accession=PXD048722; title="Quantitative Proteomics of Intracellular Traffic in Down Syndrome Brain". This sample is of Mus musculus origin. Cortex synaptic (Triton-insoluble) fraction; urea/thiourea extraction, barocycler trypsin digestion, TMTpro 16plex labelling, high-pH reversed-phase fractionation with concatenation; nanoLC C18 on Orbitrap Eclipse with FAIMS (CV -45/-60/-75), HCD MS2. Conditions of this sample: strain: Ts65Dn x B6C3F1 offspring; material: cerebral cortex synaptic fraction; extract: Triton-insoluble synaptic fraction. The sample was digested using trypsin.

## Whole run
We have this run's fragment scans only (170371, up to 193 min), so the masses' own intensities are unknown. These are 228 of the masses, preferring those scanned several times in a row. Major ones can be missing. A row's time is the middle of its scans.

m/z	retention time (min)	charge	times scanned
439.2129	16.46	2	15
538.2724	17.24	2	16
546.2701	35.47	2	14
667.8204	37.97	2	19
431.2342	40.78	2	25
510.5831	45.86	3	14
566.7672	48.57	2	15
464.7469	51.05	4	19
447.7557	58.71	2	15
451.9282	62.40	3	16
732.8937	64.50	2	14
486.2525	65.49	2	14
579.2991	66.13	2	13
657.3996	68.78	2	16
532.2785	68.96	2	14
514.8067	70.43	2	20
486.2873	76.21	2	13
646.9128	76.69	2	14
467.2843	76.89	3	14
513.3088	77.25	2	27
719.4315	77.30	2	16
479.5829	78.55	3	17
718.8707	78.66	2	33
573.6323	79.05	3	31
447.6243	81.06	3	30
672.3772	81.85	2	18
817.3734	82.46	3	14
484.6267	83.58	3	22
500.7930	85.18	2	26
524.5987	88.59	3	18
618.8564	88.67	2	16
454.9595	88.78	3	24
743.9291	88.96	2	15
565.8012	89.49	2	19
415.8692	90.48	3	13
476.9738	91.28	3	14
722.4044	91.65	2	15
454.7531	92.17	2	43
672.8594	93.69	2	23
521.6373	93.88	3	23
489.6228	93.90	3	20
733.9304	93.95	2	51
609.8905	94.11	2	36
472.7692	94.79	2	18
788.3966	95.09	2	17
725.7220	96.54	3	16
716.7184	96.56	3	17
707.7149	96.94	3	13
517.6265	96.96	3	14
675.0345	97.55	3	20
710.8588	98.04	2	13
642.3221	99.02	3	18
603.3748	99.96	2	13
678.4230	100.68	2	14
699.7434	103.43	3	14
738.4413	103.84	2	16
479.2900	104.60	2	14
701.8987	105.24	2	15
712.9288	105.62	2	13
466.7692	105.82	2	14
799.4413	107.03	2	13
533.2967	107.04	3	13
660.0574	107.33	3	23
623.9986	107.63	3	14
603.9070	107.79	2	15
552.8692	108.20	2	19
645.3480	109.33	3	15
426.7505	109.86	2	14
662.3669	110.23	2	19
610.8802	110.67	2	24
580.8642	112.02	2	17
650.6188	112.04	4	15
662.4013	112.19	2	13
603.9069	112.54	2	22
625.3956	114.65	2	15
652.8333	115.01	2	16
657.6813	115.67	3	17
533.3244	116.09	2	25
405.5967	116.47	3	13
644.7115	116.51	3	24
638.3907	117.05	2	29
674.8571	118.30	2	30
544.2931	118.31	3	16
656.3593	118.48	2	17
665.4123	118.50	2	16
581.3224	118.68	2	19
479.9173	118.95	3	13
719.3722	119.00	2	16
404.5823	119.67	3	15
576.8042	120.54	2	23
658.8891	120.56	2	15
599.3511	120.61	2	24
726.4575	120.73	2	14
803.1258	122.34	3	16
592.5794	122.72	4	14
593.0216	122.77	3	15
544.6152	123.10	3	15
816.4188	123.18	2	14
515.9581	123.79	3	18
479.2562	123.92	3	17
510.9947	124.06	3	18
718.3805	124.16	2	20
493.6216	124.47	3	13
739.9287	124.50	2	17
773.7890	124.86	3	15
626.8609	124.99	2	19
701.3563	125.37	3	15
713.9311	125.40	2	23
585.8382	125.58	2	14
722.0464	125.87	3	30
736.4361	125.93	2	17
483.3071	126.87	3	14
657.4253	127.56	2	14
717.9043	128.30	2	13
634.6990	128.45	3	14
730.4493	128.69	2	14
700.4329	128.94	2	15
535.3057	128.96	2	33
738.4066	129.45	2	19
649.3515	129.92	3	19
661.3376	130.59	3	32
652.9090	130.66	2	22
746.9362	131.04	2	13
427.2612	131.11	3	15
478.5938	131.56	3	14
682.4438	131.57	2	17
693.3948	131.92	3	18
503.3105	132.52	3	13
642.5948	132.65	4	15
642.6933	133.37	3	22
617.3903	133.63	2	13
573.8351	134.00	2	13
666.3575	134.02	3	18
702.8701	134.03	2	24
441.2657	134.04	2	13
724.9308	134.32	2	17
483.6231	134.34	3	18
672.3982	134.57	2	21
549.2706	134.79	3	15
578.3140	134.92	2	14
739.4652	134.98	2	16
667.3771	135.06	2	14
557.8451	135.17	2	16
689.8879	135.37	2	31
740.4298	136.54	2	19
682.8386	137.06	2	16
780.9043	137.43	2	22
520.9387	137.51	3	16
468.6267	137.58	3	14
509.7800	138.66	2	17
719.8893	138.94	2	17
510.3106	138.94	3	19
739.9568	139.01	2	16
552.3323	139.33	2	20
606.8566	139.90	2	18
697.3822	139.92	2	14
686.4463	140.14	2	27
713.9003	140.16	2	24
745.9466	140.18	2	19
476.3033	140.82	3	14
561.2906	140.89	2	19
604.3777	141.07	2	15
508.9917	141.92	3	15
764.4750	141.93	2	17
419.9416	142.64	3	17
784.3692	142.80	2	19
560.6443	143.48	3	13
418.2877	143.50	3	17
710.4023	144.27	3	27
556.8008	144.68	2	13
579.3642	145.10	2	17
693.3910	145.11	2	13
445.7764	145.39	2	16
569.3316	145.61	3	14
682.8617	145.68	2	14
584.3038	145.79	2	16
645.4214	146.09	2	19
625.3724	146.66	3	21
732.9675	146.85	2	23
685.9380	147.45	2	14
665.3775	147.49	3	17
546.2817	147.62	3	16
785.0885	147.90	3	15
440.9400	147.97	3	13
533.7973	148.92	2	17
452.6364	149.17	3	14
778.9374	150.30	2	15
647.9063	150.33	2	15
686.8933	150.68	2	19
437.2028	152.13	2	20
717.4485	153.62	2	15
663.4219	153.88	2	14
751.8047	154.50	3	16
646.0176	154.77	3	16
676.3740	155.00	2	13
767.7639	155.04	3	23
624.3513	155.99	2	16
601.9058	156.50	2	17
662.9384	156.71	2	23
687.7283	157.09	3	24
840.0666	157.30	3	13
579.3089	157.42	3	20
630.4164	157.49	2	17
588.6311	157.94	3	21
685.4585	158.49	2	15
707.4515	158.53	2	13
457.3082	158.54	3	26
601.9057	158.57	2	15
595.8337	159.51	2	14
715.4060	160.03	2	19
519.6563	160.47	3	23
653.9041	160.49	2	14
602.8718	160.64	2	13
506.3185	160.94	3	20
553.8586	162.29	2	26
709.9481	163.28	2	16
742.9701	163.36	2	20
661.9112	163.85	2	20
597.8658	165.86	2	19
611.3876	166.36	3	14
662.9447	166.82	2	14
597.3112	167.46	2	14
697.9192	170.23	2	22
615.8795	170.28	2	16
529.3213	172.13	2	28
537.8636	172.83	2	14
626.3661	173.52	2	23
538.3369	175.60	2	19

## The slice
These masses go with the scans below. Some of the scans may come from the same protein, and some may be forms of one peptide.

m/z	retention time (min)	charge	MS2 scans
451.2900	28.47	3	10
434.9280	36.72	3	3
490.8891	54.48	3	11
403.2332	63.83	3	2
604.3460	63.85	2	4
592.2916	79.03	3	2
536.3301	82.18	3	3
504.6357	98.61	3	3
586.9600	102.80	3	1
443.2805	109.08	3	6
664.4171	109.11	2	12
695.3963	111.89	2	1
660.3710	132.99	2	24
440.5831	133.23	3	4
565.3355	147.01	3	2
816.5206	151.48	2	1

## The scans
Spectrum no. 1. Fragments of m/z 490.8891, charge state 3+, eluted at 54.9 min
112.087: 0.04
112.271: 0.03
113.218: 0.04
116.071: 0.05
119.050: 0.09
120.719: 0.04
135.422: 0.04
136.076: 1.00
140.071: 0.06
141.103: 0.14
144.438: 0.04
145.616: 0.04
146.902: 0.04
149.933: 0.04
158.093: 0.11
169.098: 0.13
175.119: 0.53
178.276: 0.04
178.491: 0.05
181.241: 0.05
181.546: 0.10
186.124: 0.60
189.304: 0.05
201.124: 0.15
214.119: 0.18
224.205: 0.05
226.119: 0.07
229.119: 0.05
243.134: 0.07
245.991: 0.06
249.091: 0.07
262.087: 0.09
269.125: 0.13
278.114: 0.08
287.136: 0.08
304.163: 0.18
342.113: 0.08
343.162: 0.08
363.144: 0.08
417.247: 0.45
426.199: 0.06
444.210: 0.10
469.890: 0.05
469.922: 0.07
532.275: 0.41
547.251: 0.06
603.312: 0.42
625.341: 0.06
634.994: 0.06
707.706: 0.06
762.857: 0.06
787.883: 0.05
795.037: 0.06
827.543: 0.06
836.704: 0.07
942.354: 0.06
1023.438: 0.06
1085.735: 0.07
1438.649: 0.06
Peak annotations:
- 112.09: imm R-17
- 136.08: imm Y
- 158.09: y1-17
- 175.12: y1
- 186.12: a2
- 201.12: int. VE-28
- 214.12: b2
- 229.12: int. VE
- 243.13: int. IE
- 249.09: int. TM(+15.99)
- 262.09: int. M(+15.99)N
- 278.11: int. NY
- 287.14: y2-17
- 304.16: y2
- 343.16: b3
- 417.25: y3
- 426.20: b4-18
- 444.21: b4
- 532.28: y4
- 603.31: y5
Call: NVETM(+15.99)NYADIER
Posterior probability: 99%
Next best: -

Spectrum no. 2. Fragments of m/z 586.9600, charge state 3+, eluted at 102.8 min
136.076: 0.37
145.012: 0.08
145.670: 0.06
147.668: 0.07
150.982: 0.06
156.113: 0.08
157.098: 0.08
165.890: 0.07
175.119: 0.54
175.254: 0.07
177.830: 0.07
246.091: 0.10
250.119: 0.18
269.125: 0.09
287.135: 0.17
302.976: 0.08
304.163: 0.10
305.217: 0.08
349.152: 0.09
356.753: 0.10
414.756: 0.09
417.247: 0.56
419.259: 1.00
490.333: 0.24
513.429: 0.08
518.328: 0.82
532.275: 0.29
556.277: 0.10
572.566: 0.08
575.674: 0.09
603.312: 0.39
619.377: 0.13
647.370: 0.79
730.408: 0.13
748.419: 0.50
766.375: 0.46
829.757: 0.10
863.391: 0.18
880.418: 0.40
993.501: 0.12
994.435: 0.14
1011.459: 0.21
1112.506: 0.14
Relative to scan 1, the neutral mass is about 288.21 Da heavier. The peaks in common include scan 1's y1, y2, y3, y4 and y5.
Peak annotations:
- 136.08: imm Y
- 175.12: y1
- 246.09: int. MN
- 287.14: y2-17
- 304.16: y2
- 305.22: whole tag
- 349.15: int. NYA
- 417.25: y3
- 419.26: b1
- 490.33: a2
- 518.33: b2
- 532.28: y4
- 603.31: y5
- 619.38: a3
- 647.37: b3
- 730.41: b4-18
- 748.42: b4
- 766.38: y6
- 863.39: y7-17
- 880.42: y7
- 993.50: b6
- 994.44: y8-17
- 1011.46: y8
- 1112.51: y9
Call: (+304.21)-NVETMNYADIER
Posterior probability: 99%
Next best: -

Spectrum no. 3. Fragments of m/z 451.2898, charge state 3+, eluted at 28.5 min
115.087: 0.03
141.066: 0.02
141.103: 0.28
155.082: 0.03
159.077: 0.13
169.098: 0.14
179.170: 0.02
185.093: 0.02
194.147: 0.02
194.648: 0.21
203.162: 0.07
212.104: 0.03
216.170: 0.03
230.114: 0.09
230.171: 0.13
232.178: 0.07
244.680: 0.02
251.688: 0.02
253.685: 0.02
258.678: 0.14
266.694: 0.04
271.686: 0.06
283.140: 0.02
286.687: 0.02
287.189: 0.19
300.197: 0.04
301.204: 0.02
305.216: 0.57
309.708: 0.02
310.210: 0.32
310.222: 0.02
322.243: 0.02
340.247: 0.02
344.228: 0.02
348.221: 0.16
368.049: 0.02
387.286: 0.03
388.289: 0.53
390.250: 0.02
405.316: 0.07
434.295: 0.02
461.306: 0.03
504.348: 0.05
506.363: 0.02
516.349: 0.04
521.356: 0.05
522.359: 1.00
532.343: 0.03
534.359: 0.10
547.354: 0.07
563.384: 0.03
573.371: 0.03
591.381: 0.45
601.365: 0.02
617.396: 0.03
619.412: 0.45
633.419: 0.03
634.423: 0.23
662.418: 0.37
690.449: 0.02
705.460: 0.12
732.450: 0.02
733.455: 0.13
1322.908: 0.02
Peak annotations:
- 141.07: int. TG-18
- 141.10: int. AP-28
- 159.08: int. TG
- 169.10: int. AP
- 212.10: int. TGA-18
- 230.11: int. TGA
- 258.68: b2-18^2+
- 287.19: b3-18^2+
- 305.22: whole tag
- 310.21: y3^2+
- 405.32: a1
- 434.30: y1-17
- 504.35: y2-18
- 506.36: a2
- 516.35: b2-18
- 522.36: y2
- 534.36: b2
- 563.38: a3
- 573.37: b3-18
- 591.38: b3
- 619.41: y3
- 634.42: a4
- 662.42: b4
- 690.45: y4
- 705.46: a5
- 733.46: b5
Call: K(+304.21)TGAAPAK(+304.21)
Posterior probability: 75%
Next best: -

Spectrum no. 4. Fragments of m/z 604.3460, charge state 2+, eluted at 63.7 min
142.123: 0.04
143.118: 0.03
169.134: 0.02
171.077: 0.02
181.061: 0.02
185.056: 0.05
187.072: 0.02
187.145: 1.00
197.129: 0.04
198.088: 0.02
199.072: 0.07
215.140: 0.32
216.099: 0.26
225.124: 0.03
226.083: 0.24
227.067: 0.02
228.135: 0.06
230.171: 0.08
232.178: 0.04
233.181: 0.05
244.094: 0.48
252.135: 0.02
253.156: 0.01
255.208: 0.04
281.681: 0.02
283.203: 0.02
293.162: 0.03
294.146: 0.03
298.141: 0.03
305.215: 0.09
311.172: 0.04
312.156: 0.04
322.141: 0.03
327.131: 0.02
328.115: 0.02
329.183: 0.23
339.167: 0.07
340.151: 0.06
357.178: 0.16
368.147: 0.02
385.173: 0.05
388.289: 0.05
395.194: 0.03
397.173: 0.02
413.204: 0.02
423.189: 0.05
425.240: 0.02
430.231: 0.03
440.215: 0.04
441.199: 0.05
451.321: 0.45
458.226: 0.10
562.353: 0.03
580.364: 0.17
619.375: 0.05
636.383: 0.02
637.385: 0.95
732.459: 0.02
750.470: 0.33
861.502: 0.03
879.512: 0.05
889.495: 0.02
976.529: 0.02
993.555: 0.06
Peak annotations:
- 187.07: int. GE
- 187.15: a2
- 197.13: b2-18
- 215.14: b2
- 216.10: int. NE-28
- 226.08: int. NE-18
- 228.14: int. IN
- 244.09: int. NE
- 305.22: whole tag
- 311.17: b3-18
- 312.16: b3-17
- 329.18: b3
- 339.17: int. INE-18
- 357.18: int. INE
- 430.23: a4
- 440.22: b4-18
- 441.20: b4-17
- 451.32: y1
- 458.23: b4
- 562.35: y2-18
- 580.36: y2
- 619.38: y3-18
- 637.39: y3
- 732.46: y4-18
- 750.47: y4
- 861.50: y5-18
- 879.51: y5
- 976.53: y6-17
- 993.56: y6
Call: TINELGEK(+304.21)
Posterior probability: 99%
Next best: -

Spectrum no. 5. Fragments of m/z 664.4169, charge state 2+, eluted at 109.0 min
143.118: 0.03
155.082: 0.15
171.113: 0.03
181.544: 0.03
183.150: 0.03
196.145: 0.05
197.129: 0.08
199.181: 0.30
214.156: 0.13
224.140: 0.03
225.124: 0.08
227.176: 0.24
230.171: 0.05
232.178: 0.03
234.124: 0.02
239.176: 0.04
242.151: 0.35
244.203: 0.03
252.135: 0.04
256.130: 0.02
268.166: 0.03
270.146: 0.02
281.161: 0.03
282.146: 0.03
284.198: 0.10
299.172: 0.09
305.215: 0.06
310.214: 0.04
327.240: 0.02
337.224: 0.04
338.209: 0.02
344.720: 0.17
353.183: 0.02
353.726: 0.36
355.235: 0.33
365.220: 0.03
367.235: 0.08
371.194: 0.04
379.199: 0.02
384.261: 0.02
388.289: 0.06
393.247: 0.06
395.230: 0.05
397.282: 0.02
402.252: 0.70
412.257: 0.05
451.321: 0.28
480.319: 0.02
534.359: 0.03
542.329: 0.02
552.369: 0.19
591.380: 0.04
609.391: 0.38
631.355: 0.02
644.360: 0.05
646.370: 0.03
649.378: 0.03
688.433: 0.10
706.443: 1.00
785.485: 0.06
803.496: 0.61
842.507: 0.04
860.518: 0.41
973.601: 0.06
Peak annotations:
- 143.12: int. LG-28
- 155.08: int. GP
- 171.11: int. LG
- 199.18: a2
- 214.16: int. LQ-28
- 227.18: b2
- 242.15: int. LQ
- 252.14: int. GPP
- 256.13: int. PGT
- 268.17: int. LGP
- 299.17: int. QLG
- 305.22: whole tag
- 327.24: a3
- 337.22: b3-18
- 338.21: b3-17
- 353.18: int. PPGT
- 355.24: b3
- 365.22: int. LGPP
- 393.25: y5-18^2+
- 402.25: y5^2+
- 412.26: int. LQLG
- 451.32: y1
- 534.36: y2-18
- 542.33: y8-18^2+
- 552.37: y2
- 591.38: y3-18
- 609.39: y3
- 688.43: y4-18
- 706.44: y4
- 785.49: y5-18
- 803.50: y5
- 842.51: y6-18
- 860.52: y6
- 973.60: y7
Call: ILQLGPPGTK(+304.21)
Posterior probability: 99%
Next best: -

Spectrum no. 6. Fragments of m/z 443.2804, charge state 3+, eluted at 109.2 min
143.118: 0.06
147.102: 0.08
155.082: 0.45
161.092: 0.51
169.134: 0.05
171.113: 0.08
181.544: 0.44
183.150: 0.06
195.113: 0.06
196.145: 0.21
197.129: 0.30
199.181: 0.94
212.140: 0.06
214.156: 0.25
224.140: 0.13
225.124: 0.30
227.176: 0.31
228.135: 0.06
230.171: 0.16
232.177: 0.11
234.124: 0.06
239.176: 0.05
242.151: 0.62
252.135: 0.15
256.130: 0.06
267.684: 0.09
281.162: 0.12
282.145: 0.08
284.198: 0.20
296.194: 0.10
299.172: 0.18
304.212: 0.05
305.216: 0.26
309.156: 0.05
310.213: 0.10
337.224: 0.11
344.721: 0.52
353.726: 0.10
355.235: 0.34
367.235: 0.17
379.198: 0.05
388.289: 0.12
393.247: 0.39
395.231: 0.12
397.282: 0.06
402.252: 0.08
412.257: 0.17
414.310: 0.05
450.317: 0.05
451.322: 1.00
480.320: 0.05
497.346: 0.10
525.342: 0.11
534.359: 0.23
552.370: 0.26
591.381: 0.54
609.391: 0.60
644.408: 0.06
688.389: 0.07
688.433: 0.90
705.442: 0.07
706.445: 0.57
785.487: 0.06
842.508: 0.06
Same neutral mass as scan 5, in a different charge state and at about the same time. Shared peaks include that scan's b2, b3, y1, y2, y3, y4 and y5^2+.
Peak annotations:
- 143.12: int. LG-28
- 155.08: int. GP
- 171.11: int. LG
- 195.11: int. PP
- 199.18: a2
- 214.16: int. LQ-28
- 227.18: b2
- 242.15: int. LQ
- 252.14: int. GPP
- 256.13: int. PGT
- 267.68: y2-18^2+
- 296.19: y3-18^2+
- 299.17: int. QLG
- 305.22: whole tag
- 309.16: int. GPPG
- 337.22: b3-18
- 344.72: y4-18^2+
- 353.73: y4^2+
- 355.24: b3
- 393.25: y5-18^2+
- 402.25: y5^2+
- 412.26: int. LQLG
- 451.32: y1
- 497.35: a5
- 525.34: b5
- 534.36: y2-18
- 552.37: y2
- 591.38: y3-18
- 609.39: y3
- 688.43: y4-18
- 706.45: y4
- 785.49: y5-18
- 842.51: y6-18
Call: ILQLGPPGTK(+304.21)
Posterior probability: 98%
Next best: -

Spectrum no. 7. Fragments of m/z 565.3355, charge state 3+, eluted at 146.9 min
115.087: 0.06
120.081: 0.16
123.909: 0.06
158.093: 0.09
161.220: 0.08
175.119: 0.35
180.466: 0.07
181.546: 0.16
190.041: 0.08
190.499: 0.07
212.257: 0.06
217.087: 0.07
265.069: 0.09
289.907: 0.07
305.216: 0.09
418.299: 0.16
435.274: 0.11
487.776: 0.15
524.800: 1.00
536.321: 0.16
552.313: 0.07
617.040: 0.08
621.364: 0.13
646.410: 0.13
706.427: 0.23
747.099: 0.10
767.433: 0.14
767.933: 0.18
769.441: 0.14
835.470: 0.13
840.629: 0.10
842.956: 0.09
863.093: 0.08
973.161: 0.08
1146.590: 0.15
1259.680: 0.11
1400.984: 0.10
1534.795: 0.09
Peak annotations:
- 120.08: imm F
- 158.09: y1-17
- 175.12: y1
- 305.22: whole tag
- 418.30: b1
- 435.27: y3
- 487.78: y8-17^2+
- 524.80: y9^2+
- 536.32: y4
- 621.36: b9-18^2+
- 646.41: b3
- 706.43: y6
- 835.47: y7
- 1146.59: y10-17
- 1259.68: y11-17
Call: (+304.21)-LIDGREAVTFLR
Posterior probability: 99%
Next best: -

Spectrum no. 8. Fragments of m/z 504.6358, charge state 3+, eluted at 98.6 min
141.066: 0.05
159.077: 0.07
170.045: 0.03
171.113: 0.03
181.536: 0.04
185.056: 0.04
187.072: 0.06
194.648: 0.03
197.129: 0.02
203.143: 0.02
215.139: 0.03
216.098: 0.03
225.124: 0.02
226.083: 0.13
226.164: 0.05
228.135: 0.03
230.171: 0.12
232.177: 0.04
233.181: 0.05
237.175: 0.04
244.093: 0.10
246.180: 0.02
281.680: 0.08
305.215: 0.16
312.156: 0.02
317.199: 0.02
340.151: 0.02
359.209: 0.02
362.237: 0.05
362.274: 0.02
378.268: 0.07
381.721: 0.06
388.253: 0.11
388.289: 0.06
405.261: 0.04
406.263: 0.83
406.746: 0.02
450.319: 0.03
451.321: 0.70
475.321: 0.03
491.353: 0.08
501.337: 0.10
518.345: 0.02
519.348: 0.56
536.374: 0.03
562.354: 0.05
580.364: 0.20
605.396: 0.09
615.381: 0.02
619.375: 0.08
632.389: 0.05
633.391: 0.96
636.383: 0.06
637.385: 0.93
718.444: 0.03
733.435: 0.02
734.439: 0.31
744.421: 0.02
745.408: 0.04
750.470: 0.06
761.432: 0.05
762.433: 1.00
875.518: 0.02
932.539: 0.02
Compared with scan 4, this peptide measures about 304.21 Da heavier. Shared peaks include scan 4's y1, y2, y3 and y4. Moved by the same mass: that scan's b2 to 519.35, b3 to 633.39, b4 to 762.43.
Peak annotations:
- 159.08: int. GE-28
- 171.11: int. LG
- 187.07: int. GE
- 216.10: int. NE-28
- 226.08: int. NE-18
- 226.16: y1^2+
- 228.14: int. IN
- 244.09: int. NE
- 281.68: y2-18^2+
- 305.22: whole tag
- 378.27: a1
- 406.26: b1
- 451.32: y1
- 491.35: a2
- 501.34: b2-18
- 519.35: b2
- 562.35: y2-18
- 580.36: y2
- 605.40: a3
- 615.38: b3-18
- 619.38: y3-18
- 633.39: b3
- 637.39: y3
- 734.44: a4
- 744.42: b4-18
- 745.41: b4-17
- 750.47: y4
- 762.43: b4
- 875.52: b5
- 932.54: b6
Call: (+304.21)-TINELGEK(+304.21)
Posterior probability: 99%
Next best: -

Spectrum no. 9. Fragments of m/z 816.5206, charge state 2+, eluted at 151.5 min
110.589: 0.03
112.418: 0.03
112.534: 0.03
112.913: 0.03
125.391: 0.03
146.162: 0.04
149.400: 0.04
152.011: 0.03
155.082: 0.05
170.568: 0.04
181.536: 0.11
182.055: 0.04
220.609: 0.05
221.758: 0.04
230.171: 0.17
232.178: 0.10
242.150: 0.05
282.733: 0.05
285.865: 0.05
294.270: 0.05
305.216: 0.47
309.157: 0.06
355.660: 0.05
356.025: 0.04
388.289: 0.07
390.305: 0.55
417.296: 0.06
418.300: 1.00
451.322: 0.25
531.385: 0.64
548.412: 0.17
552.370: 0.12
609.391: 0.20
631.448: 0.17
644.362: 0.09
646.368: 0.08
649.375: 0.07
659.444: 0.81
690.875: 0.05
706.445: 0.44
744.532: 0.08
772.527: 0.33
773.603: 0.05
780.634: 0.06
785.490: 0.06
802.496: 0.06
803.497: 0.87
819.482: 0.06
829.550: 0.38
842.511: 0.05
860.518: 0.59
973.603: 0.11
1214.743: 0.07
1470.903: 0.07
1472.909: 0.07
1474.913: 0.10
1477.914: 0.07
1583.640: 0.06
Compared with scan 6, the neutral mass is about 304.21 Da heavier. Shared peaks include that scan's y1, y2, y3 and y4. Shifted by that mass: that scan's b2 to 531.39, b3 to 659.44, b5 to 829.55.
Peak annotations:
- 155.08: int. GP
- 242.15: int. LQ
- 305.22: whole tag
- 309.16: int. GPPG
- 390.31: a1
- 418.30: b1
- 451.32: y1
- 531.39: b2
- 552.37: y2
- 609.39: y3
- 631.45: a3
- 659.44: b3
- 706.45: y4
- 744.53: a4
- 772.53: b4
- 785.49: y5-18
- 803.50: y5
- 829.55: b5
- 842.51: y6-18
- 860.52: y6
- 973.60: y7
- 1214.74: y9
Call: (+304.21)-ILQLGPPGTK(+304.21)
Posterior probability: 99%
Next best: -

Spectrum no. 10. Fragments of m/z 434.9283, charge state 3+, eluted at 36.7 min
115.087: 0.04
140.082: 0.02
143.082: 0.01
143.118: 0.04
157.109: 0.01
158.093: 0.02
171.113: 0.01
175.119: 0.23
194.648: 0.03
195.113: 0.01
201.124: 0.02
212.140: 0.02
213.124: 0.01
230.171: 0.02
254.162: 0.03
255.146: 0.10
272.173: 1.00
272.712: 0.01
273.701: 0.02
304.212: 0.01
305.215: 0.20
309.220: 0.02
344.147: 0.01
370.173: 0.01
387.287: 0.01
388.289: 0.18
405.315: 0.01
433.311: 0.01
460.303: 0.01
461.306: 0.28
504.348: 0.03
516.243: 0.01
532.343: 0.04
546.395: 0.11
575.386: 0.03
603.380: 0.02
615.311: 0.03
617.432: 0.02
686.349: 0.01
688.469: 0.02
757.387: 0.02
Peak annotations:
- 115.09: int. AA-28
- 143.08: int. AA
- 143.12: int. AV-28
- 157.11: y1-18
- 158.09: y1-17
- 171.11: int. AV
- 175.12: y1
- 254.16: y2-18
- 255.15: y2-17
- 272.17: y2
- 273.70: b2^2+
- 305.22: whole tag
- 309.22: b3^2+
- 344.15: int. VED
- 370.17: y3-17
- 504.35: int. K(+304.21)A
- 516.24: y4
- 546.40: b2
- 575.39: int. K(+304.21)AA
- 615.31: y5
- 617.43: b3
- 686.35: y6
- 688.47: b4
- 757.39: y7
Call: IK(+304.21)AAVEDPR
Posterior probability: 99%
Next best: -

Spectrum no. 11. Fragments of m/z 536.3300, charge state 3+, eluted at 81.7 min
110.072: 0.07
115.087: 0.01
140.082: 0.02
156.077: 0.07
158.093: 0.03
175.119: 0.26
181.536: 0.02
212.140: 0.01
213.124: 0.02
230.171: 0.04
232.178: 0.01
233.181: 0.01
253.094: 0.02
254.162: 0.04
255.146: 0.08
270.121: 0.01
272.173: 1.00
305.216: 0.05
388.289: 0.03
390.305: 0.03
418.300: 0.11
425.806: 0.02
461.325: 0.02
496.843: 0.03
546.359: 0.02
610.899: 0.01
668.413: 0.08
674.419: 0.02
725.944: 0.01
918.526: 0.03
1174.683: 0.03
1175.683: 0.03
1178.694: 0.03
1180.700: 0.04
Compared with scan 10, this peptide measures about 304.21 Da heavier. Shared peaks include that scan's y1 and y2. Moved by the same mass, divided by the ion's charge: scan 10's b2^2+ to 425.81, b3^2+ to 461.33.
Peak annotations:
- 158.09: y1-17
- 175.12: y1
- 254.16: y2-18
- 255.15: y2-17
- 272.17: y2
- 305.22: whole tag
- 390.31: a1
- 418.30: b1
- 425.81: b2^2+
- 461.33: b3^2+
- 496.84: b4^2+
- 610.90: b6^2+
- 668.41: b7^2+
Call: (+304.21)-IK(+304.21)AAVEDPR
Posterior probability: 99%
Next best: -

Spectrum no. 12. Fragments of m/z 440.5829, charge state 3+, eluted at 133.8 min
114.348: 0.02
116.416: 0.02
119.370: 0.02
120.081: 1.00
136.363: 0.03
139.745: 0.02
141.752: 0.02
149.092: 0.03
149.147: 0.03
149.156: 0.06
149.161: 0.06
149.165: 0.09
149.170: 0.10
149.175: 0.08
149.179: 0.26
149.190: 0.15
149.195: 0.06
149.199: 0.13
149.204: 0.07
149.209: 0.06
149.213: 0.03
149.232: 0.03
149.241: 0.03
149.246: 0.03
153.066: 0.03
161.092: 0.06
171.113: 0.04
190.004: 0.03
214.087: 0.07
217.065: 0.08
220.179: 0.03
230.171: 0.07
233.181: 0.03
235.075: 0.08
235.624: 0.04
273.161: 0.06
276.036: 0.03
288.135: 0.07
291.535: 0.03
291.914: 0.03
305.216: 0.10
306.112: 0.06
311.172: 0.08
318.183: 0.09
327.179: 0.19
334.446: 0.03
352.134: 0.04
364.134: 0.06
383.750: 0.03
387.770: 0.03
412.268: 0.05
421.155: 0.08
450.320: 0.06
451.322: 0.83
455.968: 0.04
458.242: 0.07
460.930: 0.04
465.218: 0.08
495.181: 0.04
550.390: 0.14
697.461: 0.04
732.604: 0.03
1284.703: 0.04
Peak annotations:
- 120.08: imm F
- 171.11: b2
- 217.07: int. M(+15.99)S-18
- 235.08: int. M(+15.99)S
- 305.22: whole tag
- 306.11: int. M(+15.99)SA
- 318.18: b3
- 352.13: int. GFM(+15.99)
- 451.32: y1
- 465.22: b4
- 550.39: y2
- 697.46: y3
Call: LGFM(+15.99)SAFVK(+304.21)
Posterior probability: 99%
Next best: -

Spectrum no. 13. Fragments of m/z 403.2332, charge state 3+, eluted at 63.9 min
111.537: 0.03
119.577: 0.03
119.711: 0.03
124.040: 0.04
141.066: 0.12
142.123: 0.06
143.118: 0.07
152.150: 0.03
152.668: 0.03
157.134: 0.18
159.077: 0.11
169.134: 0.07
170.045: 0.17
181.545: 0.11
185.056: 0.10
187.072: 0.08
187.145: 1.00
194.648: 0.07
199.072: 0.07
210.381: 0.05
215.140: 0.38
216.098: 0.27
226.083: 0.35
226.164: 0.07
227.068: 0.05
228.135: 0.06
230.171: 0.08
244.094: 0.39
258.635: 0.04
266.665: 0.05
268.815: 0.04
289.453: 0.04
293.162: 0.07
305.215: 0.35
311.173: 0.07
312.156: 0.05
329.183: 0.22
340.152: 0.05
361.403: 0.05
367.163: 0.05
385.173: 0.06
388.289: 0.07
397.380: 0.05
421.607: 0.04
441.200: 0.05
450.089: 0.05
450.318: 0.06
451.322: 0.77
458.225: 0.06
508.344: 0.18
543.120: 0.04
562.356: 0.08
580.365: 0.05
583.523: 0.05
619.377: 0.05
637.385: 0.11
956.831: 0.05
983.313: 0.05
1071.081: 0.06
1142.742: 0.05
The same neutral mass as scan 4, at another charge and at about the same time. Recurring here: scan 4's b2, b3, b4, y1, y2 and y3.
Peak annotations:
- 159.08: int. GE-28
- 187.07: int. GE
- 187.15: a2
- 215.14: b2
- 216.10: int. NE-28
- 226.08: int. NE-18
- 226.16: y1^2+
- 228.14: int. IN
- 244.09: int. NE
- 305.22: whole tag
- 311.17: b3-18
- 312.16: b3-17
- 329.18: b3
- 441.20: b4-17
- 451.32: y1
- 458.23: b4
- 562.36: y2-18
- 580.37: y2
- 619.38: y3-18
- 637.39: y3
Call: TINELGEK(+304.21)
Posterior probability: 99%
Next best: -

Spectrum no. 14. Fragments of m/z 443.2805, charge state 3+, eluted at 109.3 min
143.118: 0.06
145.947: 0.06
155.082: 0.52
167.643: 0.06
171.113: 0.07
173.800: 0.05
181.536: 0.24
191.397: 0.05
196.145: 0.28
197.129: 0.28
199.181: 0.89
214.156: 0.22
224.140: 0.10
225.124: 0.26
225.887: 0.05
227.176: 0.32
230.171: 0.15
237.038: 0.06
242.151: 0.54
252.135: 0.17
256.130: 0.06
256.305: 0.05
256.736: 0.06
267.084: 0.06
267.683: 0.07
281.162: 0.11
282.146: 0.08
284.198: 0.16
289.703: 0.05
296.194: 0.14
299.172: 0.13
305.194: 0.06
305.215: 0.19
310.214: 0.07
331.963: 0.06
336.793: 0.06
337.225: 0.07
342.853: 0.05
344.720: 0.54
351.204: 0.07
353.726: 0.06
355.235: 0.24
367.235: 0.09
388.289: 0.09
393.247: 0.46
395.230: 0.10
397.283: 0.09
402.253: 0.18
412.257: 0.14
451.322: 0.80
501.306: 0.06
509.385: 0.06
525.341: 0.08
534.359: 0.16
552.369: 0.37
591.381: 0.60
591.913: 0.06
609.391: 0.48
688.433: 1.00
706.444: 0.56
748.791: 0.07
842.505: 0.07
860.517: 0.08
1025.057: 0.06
Same precursor as scan 6 and at about the same time. The peaks in common include scan 6's b3, b5, y1, y2, y3, y4, y4^2+ and y5^2+.
Peak annotations:
- 143.12: int. LG-28
- 155.08: int. GP
- 171.11: int. LG
- 199.18: a2
- 214.16: int. LQ-28
- 227.18: b2
- 242.15: int. LQ
- 252.14: int. GPP
- 256.13: int. PGT
- 267.68: y2-18^2+
- 296.19: y3-18^2+
- 299.17: int. QLG
- 305.22: whole tag
- 337.23: b3-18
- 344.72: y4-18^2+
- 353.73: y4^2+
- 355.24: b3
- 393.25: y5-18^2+
- 402.25: y5^2+
- 412.26: int. LQLG
- 451.32: y1
- 525.34: b5
- 534.36: y2-18
- 552.37: y2
- 591.38: y3-18
- 609.39: y3
- 688.43: y4-18
- 706.44: y4
- 842.51: y6-18
- 860.52: y6
Call: ILQLGPPGTK(+304.21)
Posterior probability: 99%
Next best: -

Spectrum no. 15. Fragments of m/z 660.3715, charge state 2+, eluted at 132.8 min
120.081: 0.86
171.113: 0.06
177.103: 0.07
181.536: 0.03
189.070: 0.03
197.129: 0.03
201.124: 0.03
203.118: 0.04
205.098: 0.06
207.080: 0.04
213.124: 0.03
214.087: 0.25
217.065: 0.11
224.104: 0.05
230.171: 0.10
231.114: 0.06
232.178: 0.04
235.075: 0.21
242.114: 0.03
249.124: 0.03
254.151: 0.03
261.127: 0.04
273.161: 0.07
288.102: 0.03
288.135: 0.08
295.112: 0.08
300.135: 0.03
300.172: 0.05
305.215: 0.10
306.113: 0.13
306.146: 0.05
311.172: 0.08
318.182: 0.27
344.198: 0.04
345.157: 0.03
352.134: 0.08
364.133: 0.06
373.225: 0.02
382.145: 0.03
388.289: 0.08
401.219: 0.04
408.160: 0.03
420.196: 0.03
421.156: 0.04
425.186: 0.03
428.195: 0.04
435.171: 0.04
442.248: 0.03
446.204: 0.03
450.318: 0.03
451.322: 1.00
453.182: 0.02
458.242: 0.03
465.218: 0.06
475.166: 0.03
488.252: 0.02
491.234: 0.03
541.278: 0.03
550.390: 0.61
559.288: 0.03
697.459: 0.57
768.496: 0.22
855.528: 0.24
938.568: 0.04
The same neutral mass as scan 12, in a different charge state. Shared peaks include that scan's b2, b3, b4, y1, y2 and y3.
Peak annotations:
- 120.08: imm F
- 171.11: b2
- 177.10: int. GF-28
- 205.10: int. GF
- 207.08: int. M(+15.99)S-28
- 217.07: int. M(+15.99)S-18
- 235.08: int. M(+15.99)S
- 288.10: int. M(+15.99)SA-18
- 288.14: int. SAF-18
- 295.11: int. FM(+15.99)
- 300.17: b3-18
- 305.22: whole tag
- 306.11: int. M(+15.99)SA
- 306.15: int. SAF
- 318.18: b3
- 352.13: int. GFM(+15.99)
- 364.13: int. FM(+15.99)S-18
- 382.15: int. FM(+15.99)S
- 401.22: b4-64
- 451.32: y1
- 453.18: int. FM(+15.99)SA
- 465.22: b4
- 488.25: b5-64
- 550.39: y2
- 559.29: b6-64
- 697.46: y3
- 768.50: y4
- 855.53: y5
- 938.57: y6-64
Call: LGFM(+15.99)SAFVK(+304.21)
Posterior probability: 99%
Next best: -

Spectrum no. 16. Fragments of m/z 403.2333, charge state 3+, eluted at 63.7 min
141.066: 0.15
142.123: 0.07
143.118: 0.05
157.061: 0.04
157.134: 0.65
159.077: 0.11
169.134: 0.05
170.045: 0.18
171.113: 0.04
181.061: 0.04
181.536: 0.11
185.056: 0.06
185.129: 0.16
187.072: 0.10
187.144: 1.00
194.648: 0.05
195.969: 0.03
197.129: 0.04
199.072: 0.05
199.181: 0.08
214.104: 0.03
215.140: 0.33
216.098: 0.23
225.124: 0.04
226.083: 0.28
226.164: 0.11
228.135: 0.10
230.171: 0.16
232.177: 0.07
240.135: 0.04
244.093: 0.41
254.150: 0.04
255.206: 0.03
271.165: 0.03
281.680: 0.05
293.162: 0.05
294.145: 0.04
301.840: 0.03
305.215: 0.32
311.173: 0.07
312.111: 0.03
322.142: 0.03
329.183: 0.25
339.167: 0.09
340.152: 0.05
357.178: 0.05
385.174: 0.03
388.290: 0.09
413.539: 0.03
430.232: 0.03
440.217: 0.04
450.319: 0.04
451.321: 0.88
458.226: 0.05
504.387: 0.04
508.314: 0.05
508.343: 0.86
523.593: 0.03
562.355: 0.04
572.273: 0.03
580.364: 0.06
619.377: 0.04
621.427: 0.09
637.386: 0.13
Same precursor as scan 13 and at about the same time. The peaks in common include scan 13's b2, b3, b4, y1, y1^2+, y2 and y3.
Peak annotations:
- 187.14: a2
- 197.13: b2-18
- 215.14: b2
- 226.16: y1^2+
- 281.68: y2-18^2+
- 305.22: whole tag
- 311.17: b3-18
- 329.18: b3
- 339.17: int. INE-18
- 357.18: int. INE
- 430.23: a4
- 440.22: b4-18
- 451.32: y1
- 458.23: b4
- 562.36: y2-18
- 580.36: y2
- 619.38: y3-18
- 637.39: y3
Call: TINELGEK(+304.21)
Posterior probability: 99%
Next best: -

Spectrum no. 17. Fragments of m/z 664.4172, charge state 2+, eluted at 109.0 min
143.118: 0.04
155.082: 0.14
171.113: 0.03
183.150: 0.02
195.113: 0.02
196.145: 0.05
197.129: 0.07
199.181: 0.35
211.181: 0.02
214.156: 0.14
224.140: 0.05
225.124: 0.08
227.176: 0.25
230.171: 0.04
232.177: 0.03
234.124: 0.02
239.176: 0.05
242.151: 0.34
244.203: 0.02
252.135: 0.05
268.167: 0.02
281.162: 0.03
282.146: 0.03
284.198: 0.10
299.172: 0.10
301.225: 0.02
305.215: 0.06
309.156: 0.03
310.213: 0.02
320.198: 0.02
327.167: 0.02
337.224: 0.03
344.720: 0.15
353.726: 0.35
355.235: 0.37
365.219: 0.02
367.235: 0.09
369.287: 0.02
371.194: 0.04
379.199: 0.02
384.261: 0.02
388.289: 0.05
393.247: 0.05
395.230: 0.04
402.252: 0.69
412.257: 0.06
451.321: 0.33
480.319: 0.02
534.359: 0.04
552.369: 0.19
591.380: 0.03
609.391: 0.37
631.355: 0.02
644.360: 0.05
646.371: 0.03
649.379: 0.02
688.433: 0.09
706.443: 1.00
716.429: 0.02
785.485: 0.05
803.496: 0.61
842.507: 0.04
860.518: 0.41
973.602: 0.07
Same neutral mass as scan 14, at another charge and at about the same time. Shared peaks include scan 14's b2, b3, y1, y2, y3, y4, y5^2+ and y6.
Peak annotations:
- 143.12: int. LG-28
- 155.08: int. GP
- 171.11: int. LG
- 195.11: int. PP
- 199.18: a2
- 214.16: int. LQ-28
- 227.18: b2
- 242.15: int. LQ
- 252.14: int. GPP
- 268.17: int. LGP
- 299.17: int. QLG
- 305.22: whole tag
- 309.16: int. GPPG
- 337.22: b3-18
- 355.24: b3
- 365.22: int. LGPP
- 393.25: y5-18^2+
- 402.25: y5^2+
- 412.26: int. LQLG
- 451.32: y1
- 534.36: y2-18
- 552.37: y2
- 591.38: y3-18
- 609.39: y3
- 688.43: y4-18
- 706.44: y4
- 785.49: y5-18
- 803.50: y5
- 842.51: y6-18
- 860.52: y6
- 973.60: y7
Call: ILQLGPPGTK(+304.21)
Posterior probability: 99%
Next best: -

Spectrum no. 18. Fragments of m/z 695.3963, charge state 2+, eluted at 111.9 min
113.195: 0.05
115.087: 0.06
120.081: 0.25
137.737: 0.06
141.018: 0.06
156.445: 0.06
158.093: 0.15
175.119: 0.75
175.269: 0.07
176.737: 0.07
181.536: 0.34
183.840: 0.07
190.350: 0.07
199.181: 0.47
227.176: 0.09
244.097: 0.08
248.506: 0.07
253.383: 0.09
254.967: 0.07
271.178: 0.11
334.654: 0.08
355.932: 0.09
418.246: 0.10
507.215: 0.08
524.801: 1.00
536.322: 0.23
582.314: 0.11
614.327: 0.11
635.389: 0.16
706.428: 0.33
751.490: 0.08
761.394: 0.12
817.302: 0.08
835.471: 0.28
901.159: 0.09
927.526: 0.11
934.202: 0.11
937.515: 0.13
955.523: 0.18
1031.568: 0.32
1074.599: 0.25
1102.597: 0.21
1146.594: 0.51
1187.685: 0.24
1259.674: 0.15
Against scan 7, this peptide measures about 304.21 Da lighter. The peaks in common include that scan's y1, y4, y6, y7 and y9^2+.
Peak annotations:
- 120.08: imm F
- 158.09: y1-17
- 175.12: y1
- 199.18: a2
- 227.18: b2
- 271.18: y2-17
- 418.25: y3-17
- 524.80: y9^2+
- 536.32: y4
- 582.31: y10^2+
- 635.39: y5
- 706.43: y6
- 835.47: y7
- 927.53: a9
- 937.52: b9-18
- 955.52: b9
- 1031.57: y9-17
- 1074.60: a10
- 1102.60: b10
- 1146.59: y10-17
- 1259.67: y11-17
Call: LIDGREAVTFLR
Posterior probability: 99%
Next best: -

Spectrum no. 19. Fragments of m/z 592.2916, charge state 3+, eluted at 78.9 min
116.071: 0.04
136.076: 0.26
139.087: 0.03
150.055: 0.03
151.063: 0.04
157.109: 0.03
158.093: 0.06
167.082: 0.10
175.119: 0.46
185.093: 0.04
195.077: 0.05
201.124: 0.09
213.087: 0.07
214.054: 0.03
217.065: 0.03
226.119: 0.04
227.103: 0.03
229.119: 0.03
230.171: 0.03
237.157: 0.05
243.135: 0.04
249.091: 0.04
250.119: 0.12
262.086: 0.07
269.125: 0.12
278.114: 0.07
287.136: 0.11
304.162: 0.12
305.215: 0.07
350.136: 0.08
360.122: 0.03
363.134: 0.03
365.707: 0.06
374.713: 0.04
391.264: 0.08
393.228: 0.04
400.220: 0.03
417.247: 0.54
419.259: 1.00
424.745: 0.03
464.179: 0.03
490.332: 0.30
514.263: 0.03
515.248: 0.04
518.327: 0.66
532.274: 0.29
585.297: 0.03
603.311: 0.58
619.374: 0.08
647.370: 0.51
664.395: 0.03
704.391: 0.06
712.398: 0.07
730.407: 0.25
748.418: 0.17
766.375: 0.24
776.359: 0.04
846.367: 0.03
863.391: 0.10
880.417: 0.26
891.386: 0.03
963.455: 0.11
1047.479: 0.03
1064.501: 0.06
Against scan 1, this peptide measures about 304.21 Da heavier. Shared peaks include that scan's y1, y2, y3, y4 and y5. Moved by the same mass: scan 1's b2 to 518.33, b3 to 647.37, b4 to 748.42.
Peak annotations:
- 136.08: imm Y
- 157.11: y1-18
- 158.09: y1-17
- 175.12: y1
- 201.12: int. VE-28
- 229.12: int. VE
- 243.14: int. IE
- 249.09: int. TM(+15.99)
- 250.12: int. NY-28
- 262.09: int. M(+15.99)N
- 278.11: int. NY
- 287.14: y2-17
- 304.16: y2
- 305.22: whole tag
- 350.14: int. YAD
- 363.13: int. TM(+15.99)N
- 391.26: a1
- 400.22: y3-17
- 417.25: y3
- 419.26: b1
- 464.18: int. NYAD
- 490.33: a2
- 514.26: y4-18
- 515.25: y4-17
- 518.33: b2
- 532.27: y4
- 585.30: y5-18
- 603.31: y5
- 619.37: a3
- 647.37: b3
- 730.41: b4-18
- 748.42: b4
- 766.38: y6
- 863.39: y7-17
- 880.42: y7
- 963.46: y8-64
- 1064.50: y9-64
Call: (+304.21)-NVETM(+15.99)NYADIER
Posterior probability: 99%
Next best: -

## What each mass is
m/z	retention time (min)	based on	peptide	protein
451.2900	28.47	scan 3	K(+304.21)TGAAPAK(+304.21) (uncertain)	Dlst, if the peptide is right
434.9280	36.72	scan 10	IK(+304.21)AAVEDPR	Dlst
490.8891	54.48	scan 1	NVETM(+15.99)NYADIER	Dlst
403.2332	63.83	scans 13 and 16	TINELGEK(+304.21)	Dlst
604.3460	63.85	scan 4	TINELGEK(+304.21)	Dlst
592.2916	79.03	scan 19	(+304.21)-NVETM(+15.99)NYADIER	Dlst
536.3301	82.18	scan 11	(+304.21)-IK(+304.21)AAVEDPR	Dlst
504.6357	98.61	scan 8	(+304.21)-TINELGEK(+304.21)	Dlst
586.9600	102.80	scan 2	(+304.21)-NVETMNYADIER	Dlst
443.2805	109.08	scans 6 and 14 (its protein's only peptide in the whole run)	ILQLGPPGTK(+304.21)	Ank2 (rests on one peptide)
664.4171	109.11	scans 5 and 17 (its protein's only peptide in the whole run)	ILQLGPPGTK(+304.21)	Ank2 (rests on one peptide)
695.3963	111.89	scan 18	LIDGREAVTFLR	Dlst
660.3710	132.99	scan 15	LGFM(+15.99)SAFVK(+304.21)	Dlst
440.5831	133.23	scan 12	LGFM(+15.99)SAFVK(+304.21)	Dlst
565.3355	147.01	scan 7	(+304.21)-LIDGREAVTFLR	Dlst
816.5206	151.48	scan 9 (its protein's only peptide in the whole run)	(+304.21)-ILQLGPPGTK(+304.21)	Ank2 (rests on one peptide)

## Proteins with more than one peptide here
- Scans 1, 2, 4, 7, 8, 10, 11, 12, 13, 15, 16, 18 and 19: 5 peptides of Dihydrolipoyllysine-residue succinyltransferase component of 2-oxoglutarate dehydrogenase complex, mitochondrial (Dlst, Q9D2G2). These scans cover residues 279-287, 335-354, 427-438 and 440-448 of its 454 residues. Scan 3 may belong here too.